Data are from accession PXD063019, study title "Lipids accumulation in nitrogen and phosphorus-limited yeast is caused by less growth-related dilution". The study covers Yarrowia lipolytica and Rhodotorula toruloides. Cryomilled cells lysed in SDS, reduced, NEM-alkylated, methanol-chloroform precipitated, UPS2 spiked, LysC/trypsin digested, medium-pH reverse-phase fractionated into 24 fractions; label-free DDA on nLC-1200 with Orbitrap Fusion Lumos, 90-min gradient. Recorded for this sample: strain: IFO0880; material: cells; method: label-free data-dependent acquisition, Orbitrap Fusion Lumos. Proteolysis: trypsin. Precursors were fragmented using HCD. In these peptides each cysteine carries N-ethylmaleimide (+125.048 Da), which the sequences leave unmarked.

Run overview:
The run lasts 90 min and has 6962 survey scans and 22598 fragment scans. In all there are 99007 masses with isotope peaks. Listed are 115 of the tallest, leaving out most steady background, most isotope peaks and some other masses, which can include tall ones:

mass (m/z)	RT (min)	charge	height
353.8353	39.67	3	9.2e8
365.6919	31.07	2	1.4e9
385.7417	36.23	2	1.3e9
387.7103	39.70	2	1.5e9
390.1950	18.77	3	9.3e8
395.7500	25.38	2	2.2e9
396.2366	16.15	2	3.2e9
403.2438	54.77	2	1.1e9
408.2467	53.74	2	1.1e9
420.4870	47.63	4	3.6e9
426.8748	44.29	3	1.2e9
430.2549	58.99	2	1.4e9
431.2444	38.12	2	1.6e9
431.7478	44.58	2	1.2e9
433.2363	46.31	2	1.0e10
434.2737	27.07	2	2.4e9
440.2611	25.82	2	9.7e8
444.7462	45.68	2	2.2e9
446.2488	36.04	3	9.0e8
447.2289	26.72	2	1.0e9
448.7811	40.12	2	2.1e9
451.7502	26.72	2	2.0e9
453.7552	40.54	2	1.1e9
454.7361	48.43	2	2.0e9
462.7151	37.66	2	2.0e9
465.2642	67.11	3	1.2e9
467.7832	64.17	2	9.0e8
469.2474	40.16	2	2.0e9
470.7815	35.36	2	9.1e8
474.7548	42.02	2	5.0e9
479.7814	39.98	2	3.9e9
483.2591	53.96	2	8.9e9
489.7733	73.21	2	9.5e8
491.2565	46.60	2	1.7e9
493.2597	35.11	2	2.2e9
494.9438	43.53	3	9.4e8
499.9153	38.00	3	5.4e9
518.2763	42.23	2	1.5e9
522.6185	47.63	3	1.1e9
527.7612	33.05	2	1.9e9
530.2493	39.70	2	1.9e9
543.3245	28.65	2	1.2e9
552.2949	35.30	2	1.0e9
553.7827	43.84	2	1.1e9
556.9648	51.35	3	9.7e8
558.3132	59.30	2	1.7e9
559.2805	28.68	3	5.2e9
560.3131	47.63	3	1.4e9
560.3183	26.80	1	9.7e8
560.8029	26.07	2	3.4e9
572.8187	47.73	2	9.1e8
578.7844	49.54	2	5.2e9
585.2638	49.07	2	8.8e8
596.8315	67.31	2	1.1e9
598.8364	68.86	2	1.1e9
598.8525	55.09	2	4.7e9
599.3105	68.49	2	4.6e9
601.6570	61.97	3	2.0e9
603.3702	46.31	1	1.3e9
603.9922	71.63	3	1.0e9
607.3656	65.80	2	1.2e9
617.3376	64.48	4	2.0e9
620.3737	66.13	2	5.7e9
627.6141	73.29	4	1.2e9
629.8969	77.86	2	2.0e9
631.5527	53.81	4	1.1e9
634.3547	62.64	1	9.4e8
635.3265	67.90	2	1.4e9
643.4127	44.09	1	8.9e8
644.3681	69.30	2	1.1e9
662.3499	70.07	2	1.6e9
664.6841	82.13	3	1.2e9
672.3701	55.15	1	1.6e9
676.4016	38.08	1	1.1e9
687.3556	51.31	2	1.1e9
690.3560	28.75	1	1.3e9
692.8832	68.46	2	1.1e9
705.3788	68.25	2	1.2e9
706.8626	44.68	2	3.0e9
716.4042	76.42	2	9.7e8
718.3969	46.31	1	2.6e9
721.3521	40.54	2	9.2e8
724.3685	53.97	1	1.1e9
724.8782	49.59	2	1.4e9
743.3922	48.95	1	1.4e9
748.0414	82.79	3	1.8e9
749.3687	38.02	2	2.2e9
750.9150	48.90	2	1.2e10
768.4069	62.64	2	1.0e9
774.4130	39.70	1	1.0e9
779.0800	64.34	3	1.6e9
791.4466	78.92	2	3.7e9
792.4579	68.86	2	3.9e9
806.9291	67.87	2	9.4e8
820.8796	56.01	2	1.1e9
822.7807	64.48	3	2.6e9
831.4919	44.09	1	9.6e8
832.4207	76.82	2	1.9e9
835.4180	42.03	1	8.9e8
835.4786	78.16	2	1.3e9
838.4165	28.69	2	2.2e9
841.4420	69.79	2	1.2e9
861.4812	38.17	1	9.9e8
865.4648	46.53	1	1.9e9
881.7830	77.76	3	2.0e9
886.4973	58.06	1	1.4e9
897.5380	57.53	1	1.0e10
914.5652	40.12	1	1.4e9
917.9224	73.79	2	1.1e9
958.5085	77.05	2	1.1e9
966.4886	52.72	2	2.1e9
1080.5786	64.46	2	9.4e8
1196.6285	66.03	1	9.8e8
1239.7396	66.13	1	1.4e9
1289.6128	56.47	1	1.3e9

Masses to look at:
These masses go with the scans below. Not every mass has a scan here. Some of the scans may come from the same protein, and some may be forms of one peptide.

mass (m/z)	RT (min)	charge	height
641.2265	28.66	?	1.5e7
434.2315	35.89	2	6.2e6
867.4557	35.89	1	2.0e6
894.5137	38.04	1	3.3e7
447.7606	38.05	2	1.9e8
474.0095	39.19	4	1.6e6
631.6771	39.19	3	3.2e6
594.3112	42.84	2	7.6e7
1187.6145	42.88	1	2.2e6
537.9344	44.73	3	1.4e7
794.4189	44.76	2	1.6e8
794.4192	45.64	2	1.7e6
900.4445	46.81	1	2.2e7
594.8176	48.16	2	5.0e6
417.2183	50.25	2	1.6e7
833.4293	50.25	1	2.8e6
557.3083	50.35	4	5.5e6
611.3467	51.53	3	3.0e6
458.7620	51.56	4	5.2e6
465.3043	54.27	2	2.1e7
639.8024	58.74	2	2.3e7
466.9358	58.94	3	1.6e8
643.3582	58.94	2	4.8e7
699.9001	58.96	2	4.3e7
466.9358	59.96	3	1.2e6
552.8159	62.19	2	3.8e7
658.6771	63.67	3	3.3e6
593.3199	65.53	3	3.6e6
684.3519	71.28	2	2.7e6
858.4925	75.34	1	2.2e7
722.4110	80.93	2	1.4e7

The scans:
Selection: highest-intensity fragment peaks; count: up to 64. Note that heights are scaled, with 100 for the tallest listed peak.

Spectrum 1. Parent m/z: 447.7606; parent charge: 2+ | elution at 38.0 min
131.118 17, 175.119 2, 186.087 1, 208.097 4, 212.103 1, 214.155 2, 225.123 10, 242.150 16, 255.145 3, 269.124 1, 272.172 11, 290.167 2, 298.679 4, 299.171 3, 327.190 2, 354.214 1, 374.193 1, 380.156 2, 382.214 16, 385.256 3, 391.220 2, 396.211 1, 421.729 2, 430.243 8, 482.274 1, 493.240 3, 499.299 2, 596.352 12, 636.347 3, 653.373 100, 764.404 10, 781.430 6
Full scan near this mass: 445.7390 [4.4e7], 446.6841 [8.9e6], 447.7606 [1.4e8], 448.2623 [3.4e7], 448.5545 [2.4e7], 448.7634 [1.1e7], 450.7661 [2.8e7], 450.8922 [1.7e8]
Sequence: LQGPNLPR 0.99
From: RHTO0S07e03070g1_1 (FGENESH: predicted gene_7.72, A0A061B724)
Marked peaks:
* 175.119 = y1
* 272.172 = y2
* 385.256 = y3
* 499.299 = y4
* 596.352 = y5
* 298.679 = y5^2
* 653.373 = y6
* 327.190 = y6^2
* 781.430 = y7
* 391.220 = y7^2
* 242.150 = b2
* 299.171 = b3
* 255.145 = y2-NH3
* 482.274 = y4-NH3
* 290.167 = y5-NH3^2
* 636.347 = y6-NH3
* 764.404 = y7-NH3
* 225.123 = b2-NH3
* 493.240 = b5-NH3
* 214.155 = a2
* 186.087 = int(QG)
* 212.103 = int(PN)
* 269.124 = int(GPN)

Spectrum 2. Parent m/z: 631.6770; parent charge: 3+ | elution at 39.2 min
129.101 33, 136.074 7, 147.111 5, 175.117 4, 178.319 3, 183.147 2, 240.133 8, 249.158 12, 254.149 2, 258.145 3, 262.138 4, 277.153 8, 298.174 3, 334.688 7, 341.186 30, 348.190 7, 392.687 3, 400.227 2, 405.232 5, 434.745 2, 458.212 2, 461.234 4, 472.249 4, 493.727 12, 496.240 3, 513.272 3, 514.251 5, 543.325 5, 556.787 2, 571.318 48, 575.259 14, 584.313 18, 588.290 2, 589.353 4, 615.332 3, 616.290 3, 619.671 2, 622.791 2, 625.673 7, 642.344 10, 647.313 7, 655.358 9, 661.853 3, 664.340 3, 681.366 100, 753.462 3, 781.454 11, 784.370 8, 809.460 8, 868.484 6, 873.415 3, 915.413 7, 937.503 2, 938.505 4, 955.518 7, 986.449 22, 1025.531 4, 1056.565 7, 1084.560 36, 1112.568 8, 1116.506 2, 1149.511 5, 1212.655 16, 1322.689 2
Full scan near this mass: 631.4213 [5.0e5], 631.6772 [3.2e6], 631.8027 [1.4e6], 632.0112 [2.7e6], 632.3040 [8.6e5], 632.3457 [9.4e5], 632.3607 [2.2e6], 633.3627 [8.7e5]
Sequence: RDSLVPISSEKPPSPQR 0.99
From: histidine kinase (FGENESH: predicted gene_2.255, A0A0K3C9L4)
Marked peaks:
* 175.117 = y1
* 400.227 = y3
* 584.313 = y5
* 681.366 = y6
* 341.186 = y6^2
* 809.460 = y7
* 405.232 = y7^2
* 938.505 = y8
* 1025.531 = y9
* 513.272 = y9^2
* 1112.568 = y10
* 556.787 = y10^2
* 1322.689 = y12
* 661.853 = y12^2
* 472.249 = b4
* 571.318 = b5
* 334.688 = b6^2
* 781.454 = b7
* 868.484 = b8
* 434.745 = b8^2
* 955.518 = b9
* 1084.560 = b10
* 1212.655 = b11
* 655.358 = b12^2
* 664.340 = y6-NH3
* 937.503 = b9-H2O
* 543.325 = a5
* 753.462 = a7
* 1056.565 = a10
* 625.673 = precursor-H2O^3
* 240.133 = int(EK-H2O)
* 258.145 = int(EK)
* 298.174 = int(PIS)
* 514.251 = int(PISSE)
* 642.344 = int(PISSEK)
Further peaks fit a co-eluting peptide: IYAMHWAQDK, charge 2, m/z 631.80; its peaks: y1 147.111, y2 262.138, b2 277.153, b3 348.190, y4 461.234, b5 616.290, y5 647.313, y6 784.370, y7 915.413, y8 986.449, y9 1149.511

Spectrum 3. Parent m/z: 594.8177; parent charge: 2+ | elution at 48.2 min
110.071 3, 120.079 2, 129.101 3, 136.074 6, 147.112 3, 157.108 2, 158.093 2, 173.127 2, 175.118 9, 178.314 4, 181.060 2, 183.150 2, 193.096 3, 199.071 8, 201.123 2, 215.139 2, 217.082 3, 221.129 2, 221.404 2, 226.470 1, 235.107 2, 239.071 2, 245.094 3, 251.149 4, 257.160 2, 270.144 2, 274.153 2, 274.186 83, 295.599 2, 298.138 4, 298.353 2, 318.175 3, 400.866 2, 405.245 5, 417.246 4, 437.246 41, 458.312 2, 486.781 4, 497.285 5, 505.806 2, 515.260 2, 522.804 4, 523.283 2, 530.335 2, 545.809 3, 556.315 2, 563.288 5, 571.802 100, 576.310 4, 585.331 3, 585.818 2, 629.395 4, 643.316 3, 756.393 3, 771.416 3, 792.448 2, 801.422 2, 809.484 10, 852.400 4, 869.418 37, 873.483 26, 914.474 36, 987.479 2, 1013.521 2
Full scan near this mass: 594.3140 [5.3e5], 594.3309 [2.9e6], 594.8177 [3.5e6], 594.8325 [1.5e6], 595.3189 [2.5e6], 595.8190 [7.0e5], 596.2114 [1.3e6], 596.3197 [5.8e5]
Sequence: ESVPM[+15.9949]VLVGNK 0.99
From: Zn(2)-C6 transcription factor (Rt10032_c02g1195, A0A511K9Y9)
Marked peaks:
* 147.112 = y1
* 318.175 = y3
* 417.246 = y4
* 530.335 = y5
* 629.395 = y6
* 873.483 = y8
* 437.246 = y8^2
* 486.781 = y9^2
* 217.082 = b2
* 129.101 = y1-H2O
* 809.484 = y8-CH4SO
* 405.245 = y8-CH4SO^2
* 199.071 = b2-H2O
* 298.138 = b3-H2O
* 585.818 = precursor-H2O^2
* 556.315 = int(PM[+15.9949]VLV)

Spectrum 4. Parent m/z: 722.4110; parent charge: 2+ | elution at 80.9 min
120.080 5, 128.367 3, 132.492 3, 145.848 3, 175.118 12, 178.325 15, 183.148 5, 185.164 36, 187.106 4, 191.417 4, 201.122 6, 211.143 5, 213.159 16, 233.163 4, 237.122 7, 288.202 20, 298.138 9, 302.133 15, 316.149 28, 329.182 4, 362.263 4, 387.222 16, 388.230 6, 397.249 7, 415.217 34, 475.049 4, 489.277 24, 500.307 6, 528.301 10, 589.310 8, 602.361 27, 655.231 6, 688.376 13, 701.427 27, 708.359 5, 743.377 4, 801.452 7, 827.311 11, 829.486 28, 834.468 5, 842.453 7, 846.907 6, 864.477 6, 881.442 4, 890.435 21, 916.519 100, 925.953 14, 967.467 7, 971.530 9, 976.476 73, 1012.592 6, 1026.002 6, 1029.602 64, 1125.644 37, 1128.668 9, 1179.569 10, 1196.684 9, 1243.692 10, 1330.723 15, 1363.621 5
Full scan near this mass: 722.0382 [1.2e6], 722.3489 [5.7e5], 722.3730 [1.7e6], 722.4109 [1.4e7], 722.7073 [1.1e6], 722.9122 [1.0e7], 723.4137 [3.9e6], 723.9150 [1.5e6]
Sequence: ISDVLSQVLTNVR 0.99
From: RHTO0S08e00496g1_1 (RHTO0S_08e00496g, A0A061B8Y1)
Marked peaks:
* 175.118 = y1
* 388.230 = y3
* 489.277 = y4
* 602.361 = y5
* 701.427 = y6
* 829.486 = y7
* 916.519 = y8
* 1029.602 = y9
* 1128.668 = y10
* 1243.692 = y11
* 1330.723 = y12
* 201.122 = b2
* 316.149 = b3
* 415.217 = b4
* 528.301 = b5
* 842.453 = b8
* 298.138 = b3-H2O
* 387.222 = a4
* 500.307 = a5
* 185.164 = int(VL-CO)
* 213.159 = int(VL)
* 302.133 = int(SDV)
* 329.182 = int(LSQ)

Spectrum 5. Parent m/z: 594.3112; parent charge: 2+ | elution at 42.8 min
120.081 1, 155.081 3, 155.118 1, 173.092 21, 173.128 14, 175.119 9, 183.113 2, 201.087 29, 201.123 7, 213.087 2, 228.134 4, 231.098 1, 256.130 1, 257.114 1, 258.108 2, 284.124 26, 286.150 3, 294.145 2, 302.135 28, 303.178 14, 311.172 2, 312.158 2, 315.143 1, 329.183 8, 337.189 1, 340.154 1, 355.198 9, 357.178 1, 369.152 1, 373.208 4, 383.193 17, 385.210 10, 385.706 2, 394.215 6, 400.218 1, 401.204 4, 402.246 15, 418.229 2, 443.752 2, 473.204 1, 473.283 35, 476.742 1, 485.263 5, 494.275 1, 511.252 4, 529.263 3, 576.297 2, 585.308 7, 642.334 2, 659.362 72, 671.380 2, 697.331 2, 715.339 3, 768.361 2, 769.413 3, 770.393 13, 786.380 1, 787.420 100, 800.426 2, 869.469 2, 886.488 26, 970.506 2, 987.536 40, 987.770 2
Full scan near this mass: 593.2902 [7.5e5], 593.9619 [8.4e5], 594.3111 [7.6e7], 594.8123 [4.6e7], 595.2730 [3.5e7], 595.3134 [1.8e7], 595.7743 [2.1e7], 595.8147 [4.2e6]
Sequence: AETVQWAVQR 0.99
From: BY PROTMAP: gi|472587693|gb|EMS25189.1| DNA polymerase phi subunit [Rhodosporidium toruloides NP11] gi|647398750|emb|CDR42965.1| RHTO0S07e05952g1_1 [Rhodosporidium toruloides] (FGENESH: predicted gene_7.177, A0A0K3CL55)
Marked peaks:
* 175.119 = y1
* 303.178 = y2
* 402.246 = y3
* 473.283 = y4
* 659.362 = y5
* 787.420 = y6
* 394.215 = y6^2
* 886.488 = y7
* 443.752 = y7^2
* 987.536 = y8
* 494.275 = y8^2
* 201.087 = b2
* 302.135 = b3
* 401.204 = b4
* 529.263 = b5
* 715.339 = b6
* 786.380 = b7
* 286.150 = y2-NH3
* 642.334 = y5-NH3
* 770.393 = y6-NH3
* 869.469 = y7-NH3
* 970.506 = y8-NH3
* 485.263 = y8-H2O^2
* 284.124 = b3-H2O
* 383.193 = b4-H2O
* 511.252 = b5-H2O
* 697.331 = b6-H2O
* 768.361 = b7-H2O
* 173.092 = a2
* 373.208 = a4
* 585.308 = precursor-H2O^2
* 173.128 = int(TV-CO)
* 183.113 = int(TV-H2O)
* 201.123 = int(TV)
* 213.087 = int(ET-H2O)
* 228.134 = int(VQ)
* 231.098 = int(ET)
* 311.172 = int(TVQ-H2O)
* 315.143 = int(QW)
* 329.183 = int(TVQ)

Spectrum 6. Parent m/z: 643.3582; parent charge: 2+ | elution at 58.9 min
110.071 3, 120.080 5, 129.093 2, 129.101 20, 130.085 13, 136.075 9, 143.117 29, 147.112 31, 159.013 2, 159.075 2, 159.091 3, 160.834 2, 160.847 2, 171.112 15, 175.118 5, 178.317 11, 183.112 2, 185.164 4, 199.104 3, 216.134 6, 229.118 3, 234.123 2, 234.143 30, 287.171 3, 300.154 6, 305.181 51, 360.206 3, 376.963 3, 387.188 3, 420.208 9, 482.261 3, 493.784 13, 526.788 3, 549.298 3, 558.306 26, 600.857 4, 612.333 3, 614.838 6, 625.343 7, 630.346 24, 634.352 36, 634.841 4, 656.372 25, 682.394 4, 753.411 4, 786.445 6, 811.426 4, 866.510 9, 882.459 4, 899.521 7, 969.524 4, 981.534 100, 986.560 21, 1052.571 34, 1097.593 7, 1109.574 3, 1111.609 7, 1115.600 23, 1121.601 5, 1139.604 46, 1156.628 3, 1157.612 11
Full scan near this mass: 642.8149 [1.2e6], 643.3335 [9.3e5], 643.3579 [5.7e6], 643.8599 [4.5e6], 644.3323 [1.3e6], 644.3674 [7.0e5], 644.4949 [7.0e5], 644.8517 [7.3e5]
Sequence: GLESLRPLDASK 0.99
From: Proteophosphoglycan ppg4 (AAT19DRAFT_11523, A0A2S9ZX09)
Marked peaks:
* 147.112 = y1
* 234.143 = y2
* 305.181 = y3
* 420.208 = y4
* 630.346 = y6
* 786.445 = y7
* 899.521 = y8
* 986.560 = y9
* 493.784 = y9^2
* 1115.600 = y10
* 558.306 = y10^2
* 171.112 = b2
* 300.154 = b3
* 387.188 = b4
* 656.372 = b6
* 866.510 = b8
* 981.534 = b9
* 1052.571 = b10
* 526.788 = b10^2
* 1139.604 = b11
* 129.101 = y1-H2O
* 130.085 = y1-NH3
* 216.134 = y2-H2O
* 287.171 = y3-H2O
* 612.333 = y6-H2O
* 969.524 = y9-NH3
* 1097.593 = y10-H2O
* 549.298 = y10-H2O^2
* 482.261 = b5-H2O
* 1121.601 = b11-H2O
* 143.117 = a2
* 1111.609 = a11
* 634.352 = precursor-H2O^2
* 634.841 = precursor-NH3^2
* 159.075 = int(AS)
* 229.118 = int(LD)

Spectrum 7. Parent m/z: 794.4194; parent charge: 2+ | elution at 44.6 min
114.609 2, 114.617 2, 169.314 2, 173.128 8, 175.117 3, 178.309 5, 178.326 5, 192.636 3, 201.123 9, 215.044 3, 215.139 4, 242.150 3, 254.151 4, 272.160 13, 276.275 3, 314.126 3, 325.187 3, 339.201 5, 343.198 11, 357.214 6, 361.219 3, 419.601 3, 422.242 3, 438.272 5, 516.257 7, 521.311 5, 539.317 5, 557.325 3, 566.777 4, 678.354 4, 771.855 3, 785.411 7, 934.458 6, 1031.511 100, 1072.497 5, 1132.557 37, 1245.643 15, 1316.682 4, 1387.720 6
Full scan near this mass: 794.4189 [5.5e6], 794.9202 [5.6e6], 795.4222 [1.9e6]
Sequence: TVAALTPSTAQADVSR 0.99
From: BY PROTMAP: gi|472587693|gb|EMS25189.1| DNA polymerase phi subunit [Rhodosporidium toruloides NP11] gi|647398750|emb|CDR42965.1| RHTO0S07e05952g1_1 [Rhodosporidium toruloides] (FGENESH: predicted gene_7.177, A0A0K3CL55)
Marked peaks:
* 175.117 = y1
* 361.219 = y3
* 934.458 = y9
* 1031.511 = y10
* 516.257 = y10^2
* 1132.557 = y11
* 566.777 = y11^2
* 1245.643 = y12
* 1316.682 = y13
* 1387.720 = y14
* 201.123 = b2
* 272.160 = b3
* 343.198 = b4
* 557.325 = b6
* 254.151 = b3-H2O
* 325.187 = b4-H2O
* 438.272 = b5-H2O
* 539.317 = b6-H2O
* 173.128 = a2
* 785.411 = precursor-H2O^2
* 215.139 = int(LT)
* 242.150 = int(VAA)
* 357.214 = int(AALT)

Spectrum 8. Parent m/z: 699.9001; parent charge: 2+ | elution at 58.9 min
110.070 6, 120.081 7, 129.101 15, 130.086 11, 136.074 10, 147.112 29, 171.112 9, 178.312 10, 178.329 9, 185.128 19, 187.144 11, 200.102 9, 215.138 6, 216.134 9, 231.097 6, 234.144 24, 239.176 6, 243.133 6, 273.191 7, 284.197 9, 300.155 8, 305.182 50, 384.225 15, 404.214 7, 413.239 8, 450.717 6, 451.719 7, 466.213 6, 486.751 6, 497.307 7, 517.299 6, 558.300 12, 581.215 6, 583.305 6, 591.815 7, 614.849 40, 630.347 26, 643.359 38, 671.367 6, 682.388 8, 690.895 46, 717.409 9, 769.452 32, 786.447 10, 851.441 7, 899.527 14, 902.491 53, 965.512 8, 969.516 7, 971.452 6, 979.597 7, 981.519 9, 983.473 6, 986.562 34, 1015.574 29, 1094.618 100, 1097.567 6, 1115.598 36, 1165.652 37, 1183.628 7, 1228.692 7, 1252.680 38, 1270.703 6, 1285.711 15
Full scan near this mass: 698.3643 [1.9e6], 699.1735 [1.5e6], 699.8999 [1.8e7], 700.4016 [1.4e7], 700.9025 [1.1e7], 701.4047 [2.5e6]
Compared with scan 6, this peptide measures about 113.08 Da heavier. The two peak together, so the shorter may have broken off the longer in the ion source. Shared peaks include that scan's y2, y3, y6, y7, y8, y9, y10 and y10^2. Shifted by that mass: that scan's b2 to 284.197 (b3 here), b3 to 413.239 (b4 here), b6 to 769.452 (b7 here), b8 to 979.597 (b9 here), b9 to 1094.618 (b10 here).
Sequence: LGLESLRPLDASK 0.99
From: Proteophosphoglycan ppg4 (AAT19DRAFT_11523, A0A2S9ZX09)
Marked peaks:
* 147.112 = y1
* 234.144 = y2
* 305.182 = y3
* 630.347 = y6
* 786.447 = y7
* 899.527 = y8
* 986.562 = y9
* 1115.598 = y10
* 558.300 = y10^2
* 1228.692 = y11
* 614.849 = y11^2
* 1285.711 = y12
* 643.359 = y12^2
* 171.112 = b2
* 284.197 = b3
* 413.239 = b4
* 769.452 = b7
* 979.597 = b9
* 1094.618 = b10
* 1165.652 = b11
* 1252.680 = b12
* 129.101 = y1-H2O
* 130.086 = y1-NH3
* 216.134 = y2-H2O
* 690.895 = precursor-H2O^2
* 215.138 = int(LE-CO)
* 243.133 = int(LE)
* 300.155 = int(GLE)

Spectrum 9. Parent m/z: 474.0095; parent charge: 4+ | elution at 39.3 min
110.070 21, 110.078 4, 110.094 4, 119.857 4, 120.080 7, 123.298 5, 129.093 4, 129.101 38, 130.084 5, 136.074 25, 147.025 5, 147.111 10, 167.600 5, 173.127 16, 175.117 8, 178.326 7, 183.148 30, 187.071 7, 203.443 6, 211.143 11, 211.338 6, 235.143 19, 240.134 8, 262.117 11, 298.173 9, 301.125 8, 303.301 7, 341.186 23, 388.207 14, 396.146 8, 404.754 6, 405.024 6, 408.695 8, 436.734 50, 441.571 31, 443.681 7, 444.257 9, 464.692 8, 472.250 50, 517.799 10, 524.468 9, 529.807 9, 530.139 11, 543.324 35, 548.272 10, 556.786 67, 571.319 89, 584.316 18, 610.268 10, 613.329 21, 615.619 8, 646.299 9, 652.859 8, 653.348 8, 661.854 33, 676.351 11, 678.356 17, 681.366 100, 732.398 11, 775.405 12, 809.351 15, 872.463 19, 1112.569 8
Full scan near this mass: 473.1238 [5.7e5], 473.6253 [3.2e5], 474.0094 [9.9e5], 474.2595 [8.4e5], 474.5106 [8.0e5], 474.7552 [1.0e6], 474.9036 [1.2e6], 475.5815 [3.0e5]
Same neutral mass as scan 2, at another charge and at about the same time. Shared peaks include that scan's b5, y1, y5, y6, y6^2, y10, y10^2 and y12^2.
Sequence: RDSLVPISSEKPPSPQR 0.90
From: histidine kinase (FGENESH: predicted gene_2.255, A0A0K3C9L4)
Marked peaks:
* 175.117 = y1
* 584.316 = y5
* 681.366 = y6
* 341.186 = y6^2
* 1112.569 = y10
* 556.786 = y10^2
* 613.329 = y11^2
* 661.854 = y12^2
* 441.571 = y12^3
* 472.250 = b4
* 571.319 = b5
* 548.272 = y10-NH3^2
* 653.348 = y12-NH3^2
* 444.257 = a4
* 543.324 = a5
* 183.148 = int(PI-CO)
* 211.143 = int(PI)
* 298.173 = int(PIS)

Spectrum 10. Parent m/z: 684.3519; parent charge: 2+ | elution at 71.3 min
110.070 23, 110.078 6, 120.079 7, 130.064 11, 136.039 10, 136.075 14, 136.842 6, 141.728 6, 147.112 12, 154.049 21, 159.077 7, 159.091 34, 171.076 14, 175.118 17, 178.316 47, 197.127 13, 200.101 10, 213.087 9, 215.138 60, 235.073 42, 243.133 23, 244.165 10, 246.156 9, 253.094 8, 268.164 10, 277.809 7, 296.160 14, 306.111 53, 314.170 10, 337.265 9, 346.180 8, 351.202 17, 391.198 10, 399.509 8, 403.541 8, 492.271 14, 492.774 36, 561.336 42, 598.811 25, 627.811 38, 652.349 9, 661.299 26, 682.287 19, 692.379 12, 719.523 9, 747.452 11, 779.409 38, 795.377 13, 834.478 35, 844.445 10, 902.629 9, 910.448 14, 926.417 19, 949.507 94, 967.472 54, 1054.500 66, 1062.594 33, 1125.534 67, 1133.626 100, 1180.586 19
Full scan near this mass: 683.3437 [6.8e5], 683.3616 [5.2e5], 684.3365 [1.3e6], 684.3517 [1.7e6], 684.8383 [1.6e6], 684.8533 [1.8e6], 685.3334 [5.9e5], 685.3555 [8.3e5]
Sequence: SM[+15.9949]ALDSFQLLAR 0.99
From: BY PROTMAP: gi|472581377|gb|EMS19116.1| condensin complex subunit 3 [Rhodosporidium toruloides NP11] gi|647395435|emb|CDR36846.1| RHTO0S02e07602g1_1 [Rhodosporidium toruloides] (FGENESH: predicted gene_8.255, A0A0K3CFN8)
Marked peaks:
* 175.118 = y1
* 246.156 = y2
* 747.452 = y6
* 834.478 = y7
* 949.507 = y8
* 1062.594 = y9
* 1133.626 = y10
* 235.073 = b2
* 306.111 = b3
* 171.076 = b2-CH4SO
* 652.349 = precursor-CH4SO^2
* 120.079 = imm(F)
Further peaks fit a co-eluting peptide: ELASGMSMPIGFK, charge 2, m/z 684.34; its peaks: y1 147.112, b2 243.133, b3 314.170, y3 351.202, y5 561.336, y6 692.379, y7 779.409, y8 910.448, y9 967.472, y10 1054.500, y11 1125.534

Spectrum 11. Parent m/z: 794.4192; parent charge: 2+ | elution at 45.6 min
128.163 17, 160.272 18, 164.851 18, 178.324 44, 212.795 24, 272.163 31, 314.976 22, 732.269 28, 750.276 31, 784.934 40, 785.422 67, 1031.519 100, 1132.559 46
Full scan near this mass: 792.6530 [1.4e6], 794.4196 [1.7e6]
Same precursor as scan 7. Shared peaks include that scan's b3, y10 and y11.
Sequence: TVAALTPSTAQADVSR 0.60 or something else 0.40
From: BY PROTMAP: gi|472587693|gb|EMS25189.1| DNA polymerase phi subunit [Rhodosporidium toruloides NP11] gi|647398750|emb|CDR42965.1| RHTO0S07e05952g1_1 [Rhodosporidium toruloides] (FGENESH: predicted gene_7.177, A0A0K3CL55), if the peptide is right
Marked peaks:
* 1031.519 = y10
* 1132.559 = y11
* 272.163 = b3
* 785.422 = precursor-H2O^2

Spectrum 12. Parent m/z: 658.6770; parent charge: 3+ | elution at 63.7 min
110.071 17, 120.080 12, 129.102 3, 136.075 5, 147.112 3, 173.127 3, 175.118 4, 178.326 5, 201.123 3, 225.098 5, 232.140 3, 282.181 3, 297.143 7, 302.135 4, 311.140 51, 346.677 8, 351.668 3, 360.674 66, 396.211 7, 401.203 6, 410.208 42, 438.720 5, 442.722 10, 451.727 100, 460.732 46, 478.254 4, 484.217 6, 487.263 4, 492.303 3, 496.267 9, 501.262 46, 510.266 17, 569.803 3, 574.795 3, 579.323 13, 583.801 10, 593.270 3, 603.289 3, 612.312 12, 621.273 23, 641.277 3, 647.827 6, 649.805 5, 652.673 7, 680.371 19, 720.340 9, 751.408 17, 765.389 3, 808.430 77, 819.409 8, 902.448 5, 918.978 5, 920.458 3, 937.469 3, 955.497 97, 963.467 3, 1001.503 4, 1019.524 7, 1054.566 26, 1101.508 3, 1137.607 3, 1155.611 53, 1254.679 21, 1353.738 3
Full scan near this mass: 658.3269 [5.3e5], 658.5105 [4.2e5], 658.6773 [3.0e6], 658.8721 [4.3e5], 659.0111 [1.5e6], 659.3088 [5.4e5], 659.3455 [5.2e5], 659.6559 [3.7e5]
Sequence: HSTTGHVVTVFGATSFLGR 0.99
From: RHTO0S07e03070g1_1 (FGENESH: predicted gene_7.72, A0A061B724)
Marked peaks:
* 175.118 = y1
* 232.140 = y2
* 579.323 = y5
* 680.371 = y6
* 751.408 = y7
* 808.430 = y8
* 955.497 = y9
* 478.254 = y9^2
* 1054.566 = y10
* 1155.611 = y11
* 1254.679 = y12
* 1353.738 = y13
* 918.978 = y18^2
* 225.098 = b2
* 484.217 = b5
* 621.273 = b6
* 311.140 = b6^2
* 720.340 = b7
* 360.674 = b7^2
* 819.409 = b8
* 410.208 = b8^2
* 920.458 = b9
* 460.732 = b9^2
* 1019.524 = b10
* 510.266 = b10^2
* 583.801 = b11^2
* 612.312 = b12^2
* 647.827 = b13^2
* 1137.607 = y11-H2O
* 569.803 = y11-NH3^2
* 302.135 = b6-H2O^2
* 351.668 = b7-H2O^2
* 401.203 = b8-H2O^2
* 902.448 = b9-H2O
* 451.727 = b9-H2O^2
* 501.262 = b10-H2O^2
* 574.795 = b11-H2O^2
* 652.673 = precursor-H2O^3
* 173.127 = int(VT-CO)
* 201.123 = int(VT)
* 110.071 = imm(H)
* 120.080 = imm(F)

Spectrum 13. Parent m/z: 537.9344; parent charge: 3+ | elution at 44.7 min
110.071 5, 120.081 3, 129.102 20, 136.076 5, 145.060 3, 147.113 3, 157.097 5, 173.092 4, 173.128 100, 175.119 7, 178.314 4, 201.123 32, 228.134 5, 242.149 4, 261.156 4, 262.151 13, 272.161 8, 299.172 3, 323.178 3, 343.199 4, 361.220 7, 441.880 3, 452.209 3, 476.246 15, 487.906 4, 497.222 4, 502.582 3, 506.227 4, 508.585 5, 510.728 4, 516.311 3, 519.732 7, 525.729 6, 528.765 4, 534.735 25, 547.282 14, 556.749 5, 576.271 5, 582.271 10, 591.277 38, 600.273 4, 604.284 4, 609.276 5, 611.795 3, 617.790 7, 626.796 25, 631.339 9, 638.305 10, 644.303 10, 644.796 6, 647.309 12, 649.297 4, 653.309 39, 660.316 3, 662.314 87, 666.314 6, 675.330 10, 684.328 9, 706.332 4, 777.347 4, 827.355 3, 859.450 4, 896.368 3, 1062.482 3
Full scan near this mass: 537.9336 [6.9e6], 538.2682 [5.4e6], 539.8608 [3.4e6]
Sequence: unidentified

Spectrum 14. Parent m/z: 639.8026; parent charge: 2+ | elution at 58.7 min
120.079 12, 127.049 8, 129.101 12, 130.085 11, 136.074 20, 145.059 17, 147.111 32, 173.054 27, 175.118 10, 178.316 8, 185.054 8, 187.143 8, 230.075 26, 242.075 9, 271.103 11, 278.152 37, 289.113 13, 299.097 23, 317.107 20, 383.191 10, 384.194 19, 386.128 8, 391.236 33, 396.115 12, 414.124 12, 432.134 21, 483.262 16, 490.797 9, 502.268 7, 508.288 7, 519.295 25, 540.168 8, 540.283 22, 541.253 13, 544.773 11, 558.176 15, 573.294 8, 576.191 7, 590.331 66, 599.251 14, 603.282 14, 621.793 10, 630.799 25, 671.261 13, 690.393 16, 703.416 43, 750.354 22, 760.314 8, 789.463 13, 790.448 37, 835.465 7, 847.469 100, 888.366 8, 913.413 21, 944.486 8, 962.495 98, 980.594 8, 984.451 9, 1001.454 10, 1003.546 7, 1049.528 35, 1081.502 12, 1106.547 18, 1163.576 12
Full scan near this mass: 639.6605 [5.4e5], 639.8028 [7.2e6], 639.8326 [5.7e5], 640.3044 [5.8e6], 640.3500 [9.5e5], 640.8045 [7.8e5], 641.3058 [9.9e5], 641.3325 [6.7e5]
Sequence: N[+0.9840]GGSDGSIAQLMK 0.99
From: RNA helicase (FGENESH: predicted gene_2.18, A0A0K3C806)
Marked peaks:
* 147.111 = y1
* 278.152 = y2
* 391.236 = y3
* 519.295 = y4
* 590.331 = y5
* 703.416 = y6
* 790.448 = y7
* 847.469 = y8
* 962.495 = y9
* 1049.528 = y10
* 1106.547 = y11
* 1163.576 = y12
* 173.054 = b2
* 230.075 = b3
* 317.107 = b4
* 432.134 = b5
* 576.191 = b7
* 760.314 = b9
* 888.366 = b10
* 1001.454 = b11
* 129.101 = y1-H2O
* 130.085 = y1-NH3
* 502.268 = y4-NH3
* 944.486 = y9-H2O
* 544.773 = y11-H2O^2
* 299.097 = b4-H2O
* 414.124 = b5-H2O
* 558.176 = b7-H2O
* 671.261 = b8-H2O
* 145.059 = a2
* 289.113 = a4
* 630.799 = precursor-H2O^2

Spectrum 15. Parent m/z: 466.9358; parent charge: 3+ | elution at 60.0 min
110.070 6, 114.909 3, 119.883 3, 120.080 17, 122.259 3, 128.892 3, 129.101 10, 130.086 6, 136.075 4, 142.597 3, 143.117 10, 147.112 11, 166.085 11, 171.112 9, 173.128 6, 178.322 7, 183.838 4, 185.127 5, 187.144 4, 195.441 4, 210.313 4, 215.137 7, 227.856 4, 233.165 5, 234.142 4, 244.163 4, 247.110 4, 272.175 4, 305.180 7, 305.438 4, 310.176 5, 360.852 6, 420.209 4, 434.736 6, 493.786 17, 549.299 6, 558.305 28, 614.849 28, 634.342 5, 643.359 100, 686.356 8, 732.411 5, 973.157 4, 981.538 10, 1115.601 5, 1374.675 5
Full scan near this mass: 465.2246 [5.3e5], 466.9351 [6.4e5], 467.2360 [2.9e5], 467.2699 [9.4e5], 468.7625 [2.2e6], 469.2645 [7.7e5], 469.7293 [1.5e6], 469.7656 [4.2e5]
The same neutral mass as scan 8, in a different charge state. Recurring here: scan 8's b2, y1, y2, y3, y10, y10^2, y11^2 and y12^2.
Sequence: LGLESLRPLDASK 0.99
From: Proteophosphoglycan ppg4 (AAT19DRAFT_11523, A0A2S9ZX09)
Marked peaks:
* 147.112 = y1
* 234.142 = y2
* 305.180 = y3
* 420.209 = y4
* 493.786 = y9^2
* 1115.601 = y10
* 558.305 = y10^2
* 614.849 = y11^2
* 643.359 = y12^2
* 171.112 = b2
* 129.101 = y1-H2O
* 130.086 = y1-NH3
* 549.299 = y10-H2O^2
* 634.342 = y12-H2O^2
* 143.117 = a2

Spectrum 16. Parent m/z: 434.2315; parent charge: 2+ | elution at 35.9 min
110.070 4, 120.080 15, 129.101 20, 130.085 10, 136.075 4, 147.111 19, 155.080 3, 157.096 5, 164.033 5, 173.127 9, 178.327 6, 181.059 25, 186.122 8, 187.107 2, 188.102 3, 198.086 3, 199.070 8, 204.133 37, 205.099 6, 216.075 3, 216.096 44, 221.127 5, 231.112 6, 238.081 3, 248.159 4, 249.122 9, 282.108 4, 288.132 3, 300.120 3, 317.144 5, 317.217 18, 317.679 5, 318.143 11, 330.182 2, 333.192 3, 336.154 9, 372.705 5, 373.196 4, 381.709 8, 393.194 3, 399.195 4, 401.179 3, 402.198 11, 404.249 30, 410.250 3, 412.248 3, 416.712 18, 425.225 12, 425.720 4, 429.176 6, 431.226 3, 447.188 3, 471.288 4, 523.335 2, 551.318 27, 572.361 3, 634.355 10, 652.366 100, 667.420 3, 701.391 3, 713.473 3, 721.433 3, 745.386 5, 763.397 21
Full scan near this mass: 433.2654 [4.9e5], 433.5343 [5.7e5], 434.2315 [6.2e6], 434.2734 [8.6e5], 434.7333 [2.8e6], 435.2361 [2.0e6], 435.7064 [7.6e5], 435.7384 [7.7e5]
Sequence: SQTFSLGK 0.99
From: RHTO0S08e00496g1_1 (RHTO0S_08e00496g, A0A061B8Y1)
Marked peaks:
* 147.111 = y1
* 204.133 = y2
* 317.217 = y3
* 404.249 = y4
* 551.318 = y5
* 652.366 = y6
* 216.096 = b2
* 317.144 = b3
* 129.101 = y1-H2O
* 130.085 = y1-NH3
* 186.122 = y2-H2O
* 187.107 = y2-NH3
* 634.355 = y6-H2O
* 317.679 = y6-H2O^2
* 763.397 = y7-NH3
* 381.709 = y7-H2O^2
* 198.086 = b2-H2O
* 199.070 = b2-NH3
* 300.120 = b3-NH3
* 447.188 = b4-NH3
* 188.102 = a2
* 425.225 = precursor-H2O^2
* 425.720 = precursor-NH3^2
* 221.127 = int(TF-CO)
* 231.112 = int(TF-H2O)
* 249.122 = int(TF)
* 318.143 = int(TFS-H2O)
* 336.154 = int(TFS)
* 120.080 = imm(F)

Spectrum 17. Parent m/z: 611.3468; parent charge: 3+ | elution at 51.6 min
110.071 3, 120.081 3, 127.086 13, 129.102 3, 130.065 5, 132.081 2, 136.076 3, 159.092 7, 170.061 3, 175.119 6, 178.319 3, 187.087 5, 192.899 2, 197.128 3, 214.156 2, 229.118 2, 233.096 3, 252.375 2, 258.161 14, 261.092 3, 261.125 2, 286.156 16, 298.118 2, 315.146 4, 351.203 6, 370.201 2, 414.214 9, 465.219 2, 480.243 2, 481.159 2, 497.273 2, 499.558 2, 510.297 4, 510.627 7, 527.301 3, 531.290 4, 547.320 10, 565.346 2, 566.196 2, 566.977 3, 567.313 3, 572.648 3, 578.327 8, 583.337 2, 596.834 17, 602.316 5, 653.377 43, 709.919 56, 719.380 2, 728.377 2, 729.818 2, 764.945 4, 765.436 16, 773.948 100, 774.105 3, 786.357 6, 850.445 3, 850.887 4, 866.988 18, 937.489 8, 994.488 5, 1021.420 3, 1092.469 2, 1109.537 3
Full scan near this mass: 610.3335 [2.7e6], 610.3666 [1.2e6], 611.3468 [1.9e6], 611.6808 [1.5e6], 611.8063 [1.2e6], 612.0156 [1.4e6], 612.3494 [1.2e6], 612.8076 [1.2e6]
Sequence: VWQILVRPTHAGAVER 0.99
From: DUF1776-domain containing protein (FGENESH: predicted gene_7.157, A0A0K3CL31)
Marked peaks:
* 175.119 = y1
* 531.290 = y5
* 370.201 = y7^2
* 937.489 = y9
* 596.834 = y11^2
* 653.377 = y12^2
* 709.919 = y13^2
* 773.948 = y14^2
* 866.988 = y15^2
* 578.327 = y15^3
* 286.156 = b2
* 414.214 = b3
* 527.301 = b4
* 764.945 = b14^2
* 765.436 = y14-NH3^2
* 258.161 = a2
* 229.118 = int(VE)
* 315.146 = int(WQ)
* 110.071 = imm(H)
* 159.092 = imm(W)

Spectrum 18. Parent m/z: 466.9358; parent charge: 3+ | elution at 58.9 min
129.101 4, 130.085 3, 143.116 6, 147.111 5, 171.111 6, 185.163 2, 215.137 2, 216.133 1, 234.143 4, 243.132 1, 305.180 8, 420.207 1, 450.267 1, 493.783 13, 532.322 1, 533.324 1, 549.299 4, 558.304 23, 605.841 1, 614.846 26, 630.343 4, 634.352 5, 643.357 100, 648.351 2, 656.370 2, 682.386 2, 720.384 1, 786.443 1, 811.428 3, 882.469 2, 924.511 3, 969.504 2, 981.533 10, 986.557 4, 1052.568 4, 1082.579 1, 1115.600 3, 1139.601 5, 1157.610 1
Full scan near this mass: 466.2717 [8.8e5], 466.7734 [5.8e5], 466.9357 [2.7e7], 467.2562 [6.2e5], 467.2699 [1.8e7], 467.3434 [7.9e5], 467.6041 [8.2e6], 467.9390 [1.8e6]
Same precursor as scan 15. Recurring here: scan 15's y2, y3, y4, y9^2, y10, y10^2, y11^2 and y12^2.
Sequence: LGLESLRPLDASK 0.99
From: Proteophosphoglycan ppg4 (AAT19DRAFT_11523, A0A2S9ZX09)
Marked peaks:
* 147.111 = y1
* 234.143 = y2
* 305.180 = y3
* 420.207 = y4
* 630.343 = y6
* 786.443 = y7
* 450.267 = y8^2
* 986.557 = y9
* 493.783 = y9^2
* 1115.600 = y10
* 558.304 = y10^2
* 614.846 = y11^2
* 643.357 = y12^2
* 171.111 = b2
* 129.101 = y1-H2O
* 130.085 = y1-NH3
* 216.133 = y2-H2O
* 549.299 = y10-H2O^2
* 605.841 = y11-H2O^2
* 634.352 = y12-H2O^2
* 143.116 = a2
* 215.137 = int(LE-CO)
* 243.132 = int(LE)

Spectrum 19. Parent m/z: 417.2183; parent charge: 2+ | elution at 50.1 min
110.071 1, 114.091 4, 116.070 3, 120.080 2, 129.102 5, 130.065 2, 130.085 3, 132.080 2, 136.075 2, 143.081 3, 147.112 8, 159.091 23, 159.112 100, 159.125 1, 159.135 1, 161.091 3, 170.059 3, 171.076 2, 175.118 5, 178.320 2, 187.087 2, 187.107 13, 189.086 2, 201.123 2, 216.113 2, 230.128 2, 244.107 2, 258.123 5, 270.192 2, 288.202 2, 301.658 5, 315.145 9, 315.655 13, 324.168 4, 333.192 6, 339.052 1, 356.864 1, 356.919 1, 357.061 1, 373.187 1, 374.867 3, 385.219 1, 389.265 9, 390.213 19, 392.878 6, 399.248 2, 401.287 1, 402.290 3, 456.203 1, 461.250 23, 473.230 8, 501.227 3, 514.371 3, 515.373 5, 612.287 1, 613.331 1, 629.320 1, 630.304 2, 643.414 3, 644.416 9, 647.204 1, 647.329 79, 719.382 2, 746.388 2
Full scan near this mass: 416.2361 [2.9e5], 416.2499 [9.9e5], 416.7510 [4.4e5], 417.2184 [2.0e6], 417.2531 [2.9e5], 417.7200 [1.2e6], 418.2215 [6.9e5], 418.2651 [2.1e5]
Sequence: SVWAGWK 0.99
From: NAD(+) diphosphatase (Rt10032_c01g0092, A0A511K7U2)
Marked peaks:
* 147.112 = y1
* 333.192 = y2
* 390.213 = y3
* 461.250 = y4
* 647.329 = y5
* 324.168 = y5^2
* 187.107 = b2
* 373.187 = b3
* 129.102 = y1-H2O
* 130.085 = y1-NH3
* 630.304 = y5-NH3
* 315.655 = y5-NH3^2
* 159.112 = a2
* 216.113 = int(GW-CO)
* 230.128 = int(WA-CO)
* 244.107 = int(GW)
* 258.123 = int(WA)
* 315.145 = int(WAG)
* 501.227 = int(WAGW)
* 159.091 = imm(W)

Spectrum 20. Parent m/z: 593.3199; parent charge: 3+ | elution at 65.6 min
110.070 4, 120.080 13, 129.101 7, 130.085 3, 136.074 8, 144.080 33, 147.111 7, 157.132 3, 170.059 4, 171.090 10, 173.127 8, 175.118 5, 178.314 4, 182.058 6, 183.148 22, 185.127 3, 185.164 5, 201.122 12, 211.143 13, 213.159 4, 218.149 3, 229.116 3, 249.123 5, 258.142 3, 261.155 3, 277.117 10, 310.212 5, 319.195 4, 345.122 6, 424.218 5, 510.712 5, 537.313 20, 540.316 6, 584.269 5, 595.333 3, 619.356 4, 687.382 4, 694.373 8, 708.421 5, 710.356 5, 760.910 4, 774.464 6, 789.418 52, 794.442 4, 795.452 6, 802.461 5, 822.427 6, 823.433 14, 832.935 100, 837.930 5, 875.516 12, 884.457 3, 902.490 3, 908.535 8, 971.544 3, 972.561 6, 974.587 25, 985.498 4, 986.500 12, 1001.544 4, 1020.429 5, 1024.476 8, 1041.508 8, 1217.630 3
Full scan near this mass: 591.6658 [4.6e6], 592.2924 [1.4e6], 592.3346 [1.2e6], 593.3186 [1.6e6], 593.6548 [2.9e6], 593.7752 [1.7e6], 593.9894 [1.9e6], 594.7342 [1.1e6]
Sequence: ISGFRPPETVFEVTAK 0.99
From: RNA helicase (FGENESH: predicted gene_2.18, A0A0K3C806)
Marked peaks:
* 147.111 = y1
* 218.149 = y2
* 319.195 = y3
* 694.373 = y6
* 1217.630 = y11
* 687.382 = y12^2
* 760.910 = y13^2
* 789.418 = y14^2
* 832.935 = y15^2
* 201.122 = b2
* 258.142 = b3
* 884.457 = b8
* 985.498 = b9
* 129.101 = y1-H2O
* 130.085 = y1-NH3
* 173.127 = a2
* 120.080 = imm(F)

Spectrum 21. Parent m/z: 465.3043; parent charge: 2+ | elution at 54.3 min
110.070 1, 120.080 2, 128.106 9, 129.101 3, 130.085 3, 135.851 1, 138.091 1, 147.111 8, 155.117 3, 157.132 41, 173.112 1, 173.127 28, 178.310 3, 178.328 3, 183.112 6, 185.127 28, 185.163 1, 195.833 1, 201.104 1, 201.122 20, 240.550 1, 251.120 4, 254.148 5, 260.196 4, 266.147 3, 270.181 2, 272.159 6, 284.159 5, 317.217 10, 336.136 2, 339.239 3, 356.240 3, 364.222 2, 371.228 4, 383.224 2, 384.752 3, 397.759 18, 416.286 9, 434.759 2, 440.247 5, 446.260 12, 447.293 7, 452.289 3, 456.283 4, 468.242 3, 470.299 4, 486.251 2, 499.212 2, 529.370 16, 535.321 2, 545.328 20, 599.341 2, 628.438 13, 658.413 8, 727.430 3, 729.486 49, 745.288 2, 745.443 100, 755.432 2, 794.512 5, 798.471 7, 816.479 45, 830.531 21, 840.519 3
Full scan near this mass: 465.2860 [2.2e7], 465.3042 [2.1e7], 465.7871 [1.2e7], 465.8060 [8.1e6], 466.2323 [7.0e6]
Sequence: VTTVIGVIK 0.99
From: DUF1776-domain containing protein (FGENESH: predicted gene_7.157, A0A0K3CL31)
Marked peaks:
* 147.111 = y1
* 260.196 = y2
* 416.286 = y4
* 529.370 = y5
* 628.438 = y6
* 729.486 = y7
* 830.531 = y8
* 201.122 = b2
* 129.101 = y1-H2O
* 130.085 = y1-NH3
* 356.240 = y7-H2O^2
* 183.112 = b2-H2O
* 284.159 = b3-H2O
* 383.224 = b4-H2O
* 173.127 = a2
* 270.181 = int(VIG)
* 371.228 = int(TVIG)

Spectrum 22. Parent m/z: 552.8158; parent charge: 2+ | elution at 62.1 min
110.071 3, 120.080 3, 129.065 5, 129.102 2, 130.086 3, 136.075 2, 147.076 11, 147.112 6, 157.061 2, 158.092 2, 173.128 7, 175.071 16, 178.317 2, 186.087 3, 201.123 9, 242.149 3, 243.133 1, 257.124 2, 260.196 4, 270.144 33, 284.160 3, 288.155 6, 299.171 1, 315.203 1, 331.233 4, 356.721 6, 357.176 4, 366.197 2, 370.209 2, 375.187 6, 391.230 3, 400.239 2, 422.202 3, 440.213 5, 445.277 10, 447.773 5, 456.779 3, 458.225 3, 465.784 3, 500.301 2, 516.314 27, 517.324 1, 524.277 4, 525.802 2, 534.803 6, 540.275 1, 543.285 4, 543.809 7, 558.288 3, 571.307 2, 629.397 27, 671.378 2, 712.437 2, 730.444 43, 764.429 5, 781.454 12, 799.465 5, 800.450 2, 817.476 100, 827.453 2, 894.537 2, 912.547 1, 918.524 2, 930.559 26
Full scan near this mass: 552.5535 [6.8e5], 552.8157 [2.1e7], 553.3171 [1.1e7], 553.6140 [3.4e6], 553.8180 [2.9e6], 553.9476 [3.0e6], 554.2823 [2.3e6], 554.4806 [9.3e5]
Sequence: SSLSTLANALK 0.99
From: BY PROTMAP: gi|472587693|gb|EMS25189.1| DNA polymerase phi subunit [Rhodosporidium toruloides NP11] gi|647398750|emb|CDR42965.1| RHTO0S07e05952g1_1 [Rhodosporidium toruloides] (FGENESH: predicted gene_7.177, A0A0K3CL55)
Marked peaks:
* 147.112 = y1
* 260.196 = y2
* 331.233 = y3
* 445.277 = y4
* 516.314 = y5
* 629.397 = y6
* 315.203 = y6^2
* 730.444 = y7
* 817.476 = y8
* 930.559 = y9
* 465.784 = y9^2
* 175.071 = b2
* 288.155 = b3
* 375.187 = b4
* 129.102 = y1-H2O
* 130.086 = y1-NH3
* 712.437 = y7-H2O
* 356.721 = y7-H2O^2
* 799.465 = y8-H2O
* 800.450 = y8-NH3
* 400.239 = y8-H2O^2
* 912.547 = y9-H2O
* 456.779 = y9-H2O^2
* 157.061 = b2-H2O
* 270.144 = b3-H2O
* 357.176 = b4-H2O
* 458.225 = b5-H2O
* 571.307 = b6-H2O
* 147.076 = a2
* 543.809 = precursor-H2O^2
* 158.092 = int(AN-CO)
* 173.128 = int(SL-CO)
* 186.087 = int(AN)
* 201.123 = int(SL)
* 257.124 = int(ANA)
* 299.171 = int(LAN)
* 370.209 = int(LANA)

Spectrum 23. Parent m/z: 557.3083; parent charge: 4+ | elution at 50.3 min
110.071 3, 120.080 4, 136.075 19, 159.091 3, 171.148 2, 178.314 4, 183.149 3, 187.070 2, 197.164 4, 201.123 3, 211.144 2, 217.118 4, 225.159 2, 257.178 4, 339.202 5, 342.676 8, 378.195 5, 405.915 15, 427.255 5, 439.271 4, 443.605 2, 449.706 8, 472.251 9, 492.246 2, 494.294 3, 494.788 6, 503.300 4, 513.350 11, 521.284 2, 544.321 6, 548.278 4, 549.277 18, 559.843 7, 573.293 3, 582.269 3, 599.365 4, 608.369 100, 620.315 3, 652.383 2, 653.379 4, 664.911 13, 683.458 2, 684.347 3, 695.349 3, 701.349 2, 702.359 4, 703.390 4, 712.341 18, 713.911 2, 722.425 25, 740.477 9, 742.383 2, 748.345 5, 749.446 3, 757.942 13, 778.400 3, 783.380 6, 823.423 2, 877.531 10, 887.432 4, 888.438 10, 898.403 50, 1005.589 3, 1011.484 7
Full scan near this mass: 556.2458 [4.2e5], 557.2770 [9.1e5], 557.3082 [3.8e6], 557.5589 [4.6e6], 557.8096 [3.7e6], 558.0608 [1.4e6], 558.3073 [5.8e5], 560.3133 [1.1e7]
Sequence: YRASAYADLPIQHGGIPLRK 0.99
From: RHTO0S07e03070g1_1 (FGENESH: predicted gene_7.72, A0A061B724)
Marked peaks:
* 513.350 = y4
* 257.178 = y4^2
* 683.458 = y6
* 740.477 = y7
* 877.531 = y8
* 439.271 = y8^2
* 1005.589 = y9
* 503.300 = y9^2
* 559.843 = y10^2
* 608.369 = y11^2
* 405.915 = y11^3
* 664.911 = y12^2
* 443.605 = y12^3
* 722.425 = y13^2
* 757.942 = y14^2
* 549.277 = b5
* 712.341 = b6
* 783.380 = b7
* 898.403 = b8
* 449.706 = b8^2
* 1011.484 = b9
* 494.788 = y9-NH3^2
* 713.911 = y13-NH3^2
* 521.284 = a5
* 684.347 = a6
* 183.149 = int(LP-CO)
* 187.070 = int(AD)
* 211.144 = int(LP)
* 339.202 = int(PIQ)
* 110.071 = imm(H)
* 136.075 = imm(Y)

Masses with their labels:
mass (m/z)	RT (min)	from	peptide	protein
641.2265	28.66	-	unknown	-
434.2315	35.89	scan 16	SQTFSLGK	RHTO0S08e00496g1_1 (A0A061B8Y1)
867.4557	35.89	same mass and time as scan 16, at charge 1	SQTFSLGK	RHTO0S08e00496g1_1 (A0A061B8Y1)
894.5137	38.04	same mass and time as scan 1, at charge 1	LQGPNLPR	RHTO0S07e03070g1_1 (A0A061B724)
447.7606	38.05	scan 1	LQGPNLPR	RHTO0S07e03070g1_1 (A0A061B724)
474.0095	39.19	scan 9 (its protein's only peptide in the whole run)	RDSLVPISSEKPPSPQR	histidine kinase (A0A0K3C9L4) (rests on one peptide)
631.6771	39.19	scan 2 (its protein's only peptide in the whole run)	RDSLVPISSEKPPSPQR	histidine kinase (A0A0K3C9L4) (rests on one peptide)
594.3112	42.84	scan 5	AETVQWAVQR	BY PROTMAP: gi|472587693|gb|EMS25189.1| DNA polymerase phi subunit [Rhodosporidium toruloides NP11] gi|647398750|emb|CDR42965.1| RHTO0S07e05952g1_1 [Rhodosporidium toruloides] (A0A0K3CL55)
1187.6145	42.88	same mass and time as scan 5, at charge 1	AETVQWAVQR	BY PROTMAP: gi|472587693|gb|EMS25189.1| DNA polymerase phi subunit [Rhodosporidium toruloides NP11] gi|647398750|emb|CDR42965.1| RHTO0S07e05952g1_1 [Rhodosporidium toruloides] (A0A0K3CL55)
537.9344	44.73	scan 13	unknown	-
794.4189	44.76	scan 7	TVAALTPSTAQADVSR	BY PROTMAP: gi|472587693|gb|EMS25189.1| DNA polymerase phi subunit [Rhodosporidium toruloides NP11] gi|647398750|emb|CDR42965.1| RHTO0S07e05952g1_1 [Rhodosporidium toruloides] (A0A0K3CL55)
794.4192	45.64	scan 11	TVAALTPSTAQADVSR (uncertain)	BY PROTMAP: gi|472587693|gb|EMS25189.1| DNA polymerase phi subunit [Rhodosporidium toruloides NP11] gi|647398750|emb|CDR42965.1| RHTO0S07e05952g1_1 [Rhodosporidium toruloides] (A0A0K3CL55), if the peptide is right
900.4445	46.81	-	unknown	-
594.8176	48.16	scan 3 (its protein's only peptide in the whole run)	ESVPM[+15.9949]VLVGNK	Zn(2)-C6 transcription factor (A0A511K9Y9) (rests on one peptide)
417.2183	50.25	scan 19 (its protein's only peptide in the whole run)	SVWAGWK	NAD(+) diphosphatase (A0A511K7U2) (rests on one peptide)
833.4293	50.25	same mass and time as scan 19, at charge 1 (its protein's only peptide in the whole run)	SVWAGWK	NAD(+) diphosphatase (A0A511K7U2) (rests on one peptide)
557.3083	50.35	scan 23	YRASAYADLPIQHGGIPLRK	RHTO0S07e03070g1_1 (A0A061B724)
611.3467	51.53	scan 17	VWQILVRPTHAGAVER	DUF1776-domain containing protein (A0A0K3CL31)
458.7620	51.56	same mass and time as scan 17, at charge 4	VWQILVRPTHAGAVER	DUF1776-domain containing protein (A0A0K3CL31)
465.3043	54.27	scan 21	VTTVIGVIK	DUF1776-domain containing protein (A0A0K3CL31)
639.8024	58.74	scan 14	N[+0.9840]GGSDGSIAQLMK	RNA helicase (A0A0K3C806)
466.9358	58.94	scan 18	LGLESLRPLDASK	Proteophosphoglycan ppg4 (A0A2S9ZX09)
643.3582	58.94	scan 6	GLESLRPLDASK	Proteophosphoglycan ppg4 (A0A2S9ZX09)
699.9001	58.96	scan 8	LGLESLRPLDASK	Proteophosphoglycan ppg4 (A0A2S9ZX09)
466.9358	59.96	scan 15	LGLESLRPLDASK	Proteophosphoglycan ppg4 (A0A2S9ZX09)
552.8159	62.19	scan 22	SSLSTLANALK	BY PROTMAP: gi|472587693|gb|EMS25189.1| DNA polymerase phi subunit [Rhodosporidium toruloides NP11] gi|647398750|emb|CDR42965.1| RHTO0S07e05952g1_1 [Rhodosporidium toruloides] (A0A0K3CL55)
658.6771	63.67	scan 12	HSTTGHVVTVFGATSFLGR	RHTO0S07e03070g1_1 (A0A061B724)
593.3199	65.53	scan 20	ISGFRPPETVFEVTAK	RNA helicase (A0A0K3C806)
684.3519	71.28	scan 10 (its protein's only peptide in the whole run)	SM[+15.9949]ALDSFQLLAR	BY PROTMAP: gi|472581377|gb|EMS19116.1| condensin complex subunit 3 [Rhodosporidium toruloides NP11] gi|647395435|emb|CDR36846.1| RHTO0S02e07602g1_1 [Rhodosporidium toruloides] (A0A0K3CFN8) (rests on one peptide)
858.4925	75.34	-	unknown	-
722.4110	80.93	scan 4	ISDVLSQVLTNVR	RHTO0S08e00496g1_1 (A0A061B8Y1)

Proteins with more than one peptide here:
- Scans 1, 12 and 23: 3 peptides of RHTO0S07e03070g1_1 (FGENESH: predicted gene_7.72, A0A061B724). These scans cover residues 50-68, 285-292 and 353-372 of its 379 residues.
- Scans 4 and 16: 2 peptides of RHTO0S08e00496g1_1 (RHTO0S_08e00496g, A0A061B8Y1). These scans cover residues 611-618 and 621-633 of its 734 residues.
- Scans 5, 7 and 22: 3 peptides of BY PROTMAP: gi|472587693|gb|EMS25189.1| DNA polymerase phi subunit [Rhodosporidium toruloides NP11] gi|647398750|emb|CDR42965.1| RHTO0S07e05952g1_1 [Rhodosporidium toruloides] (FGENESH: predicted gene_7.177, A0A0K3CL55). These scans cover residues 193-202, 251-261 and 987-1002 of its 1271 residues. Scan 11 may belong here too.
- Scans 6, 8, 15 and 18: 2 peptides of Proteophosphoglycan ppg4 (AAT19DRAFT_11523, A0A2S9ZX09). These scans cover residues 226-238 of its 1197 residues.
- Scans 14 and 20: 2 peptides of RNA helicase (FGENESH: predicted gene_2.18, A0A0K3C806). These scans cover residues 687-702 and 705-717 of its 1021 residues.
- Scans 17 and 21: 2 peptides of DUF1776-domain containing protein (FGENESH: predicted gene_7.157, A0A0K3CL31). These scans cover residues 294-302 and 434-449 of its 660 residues.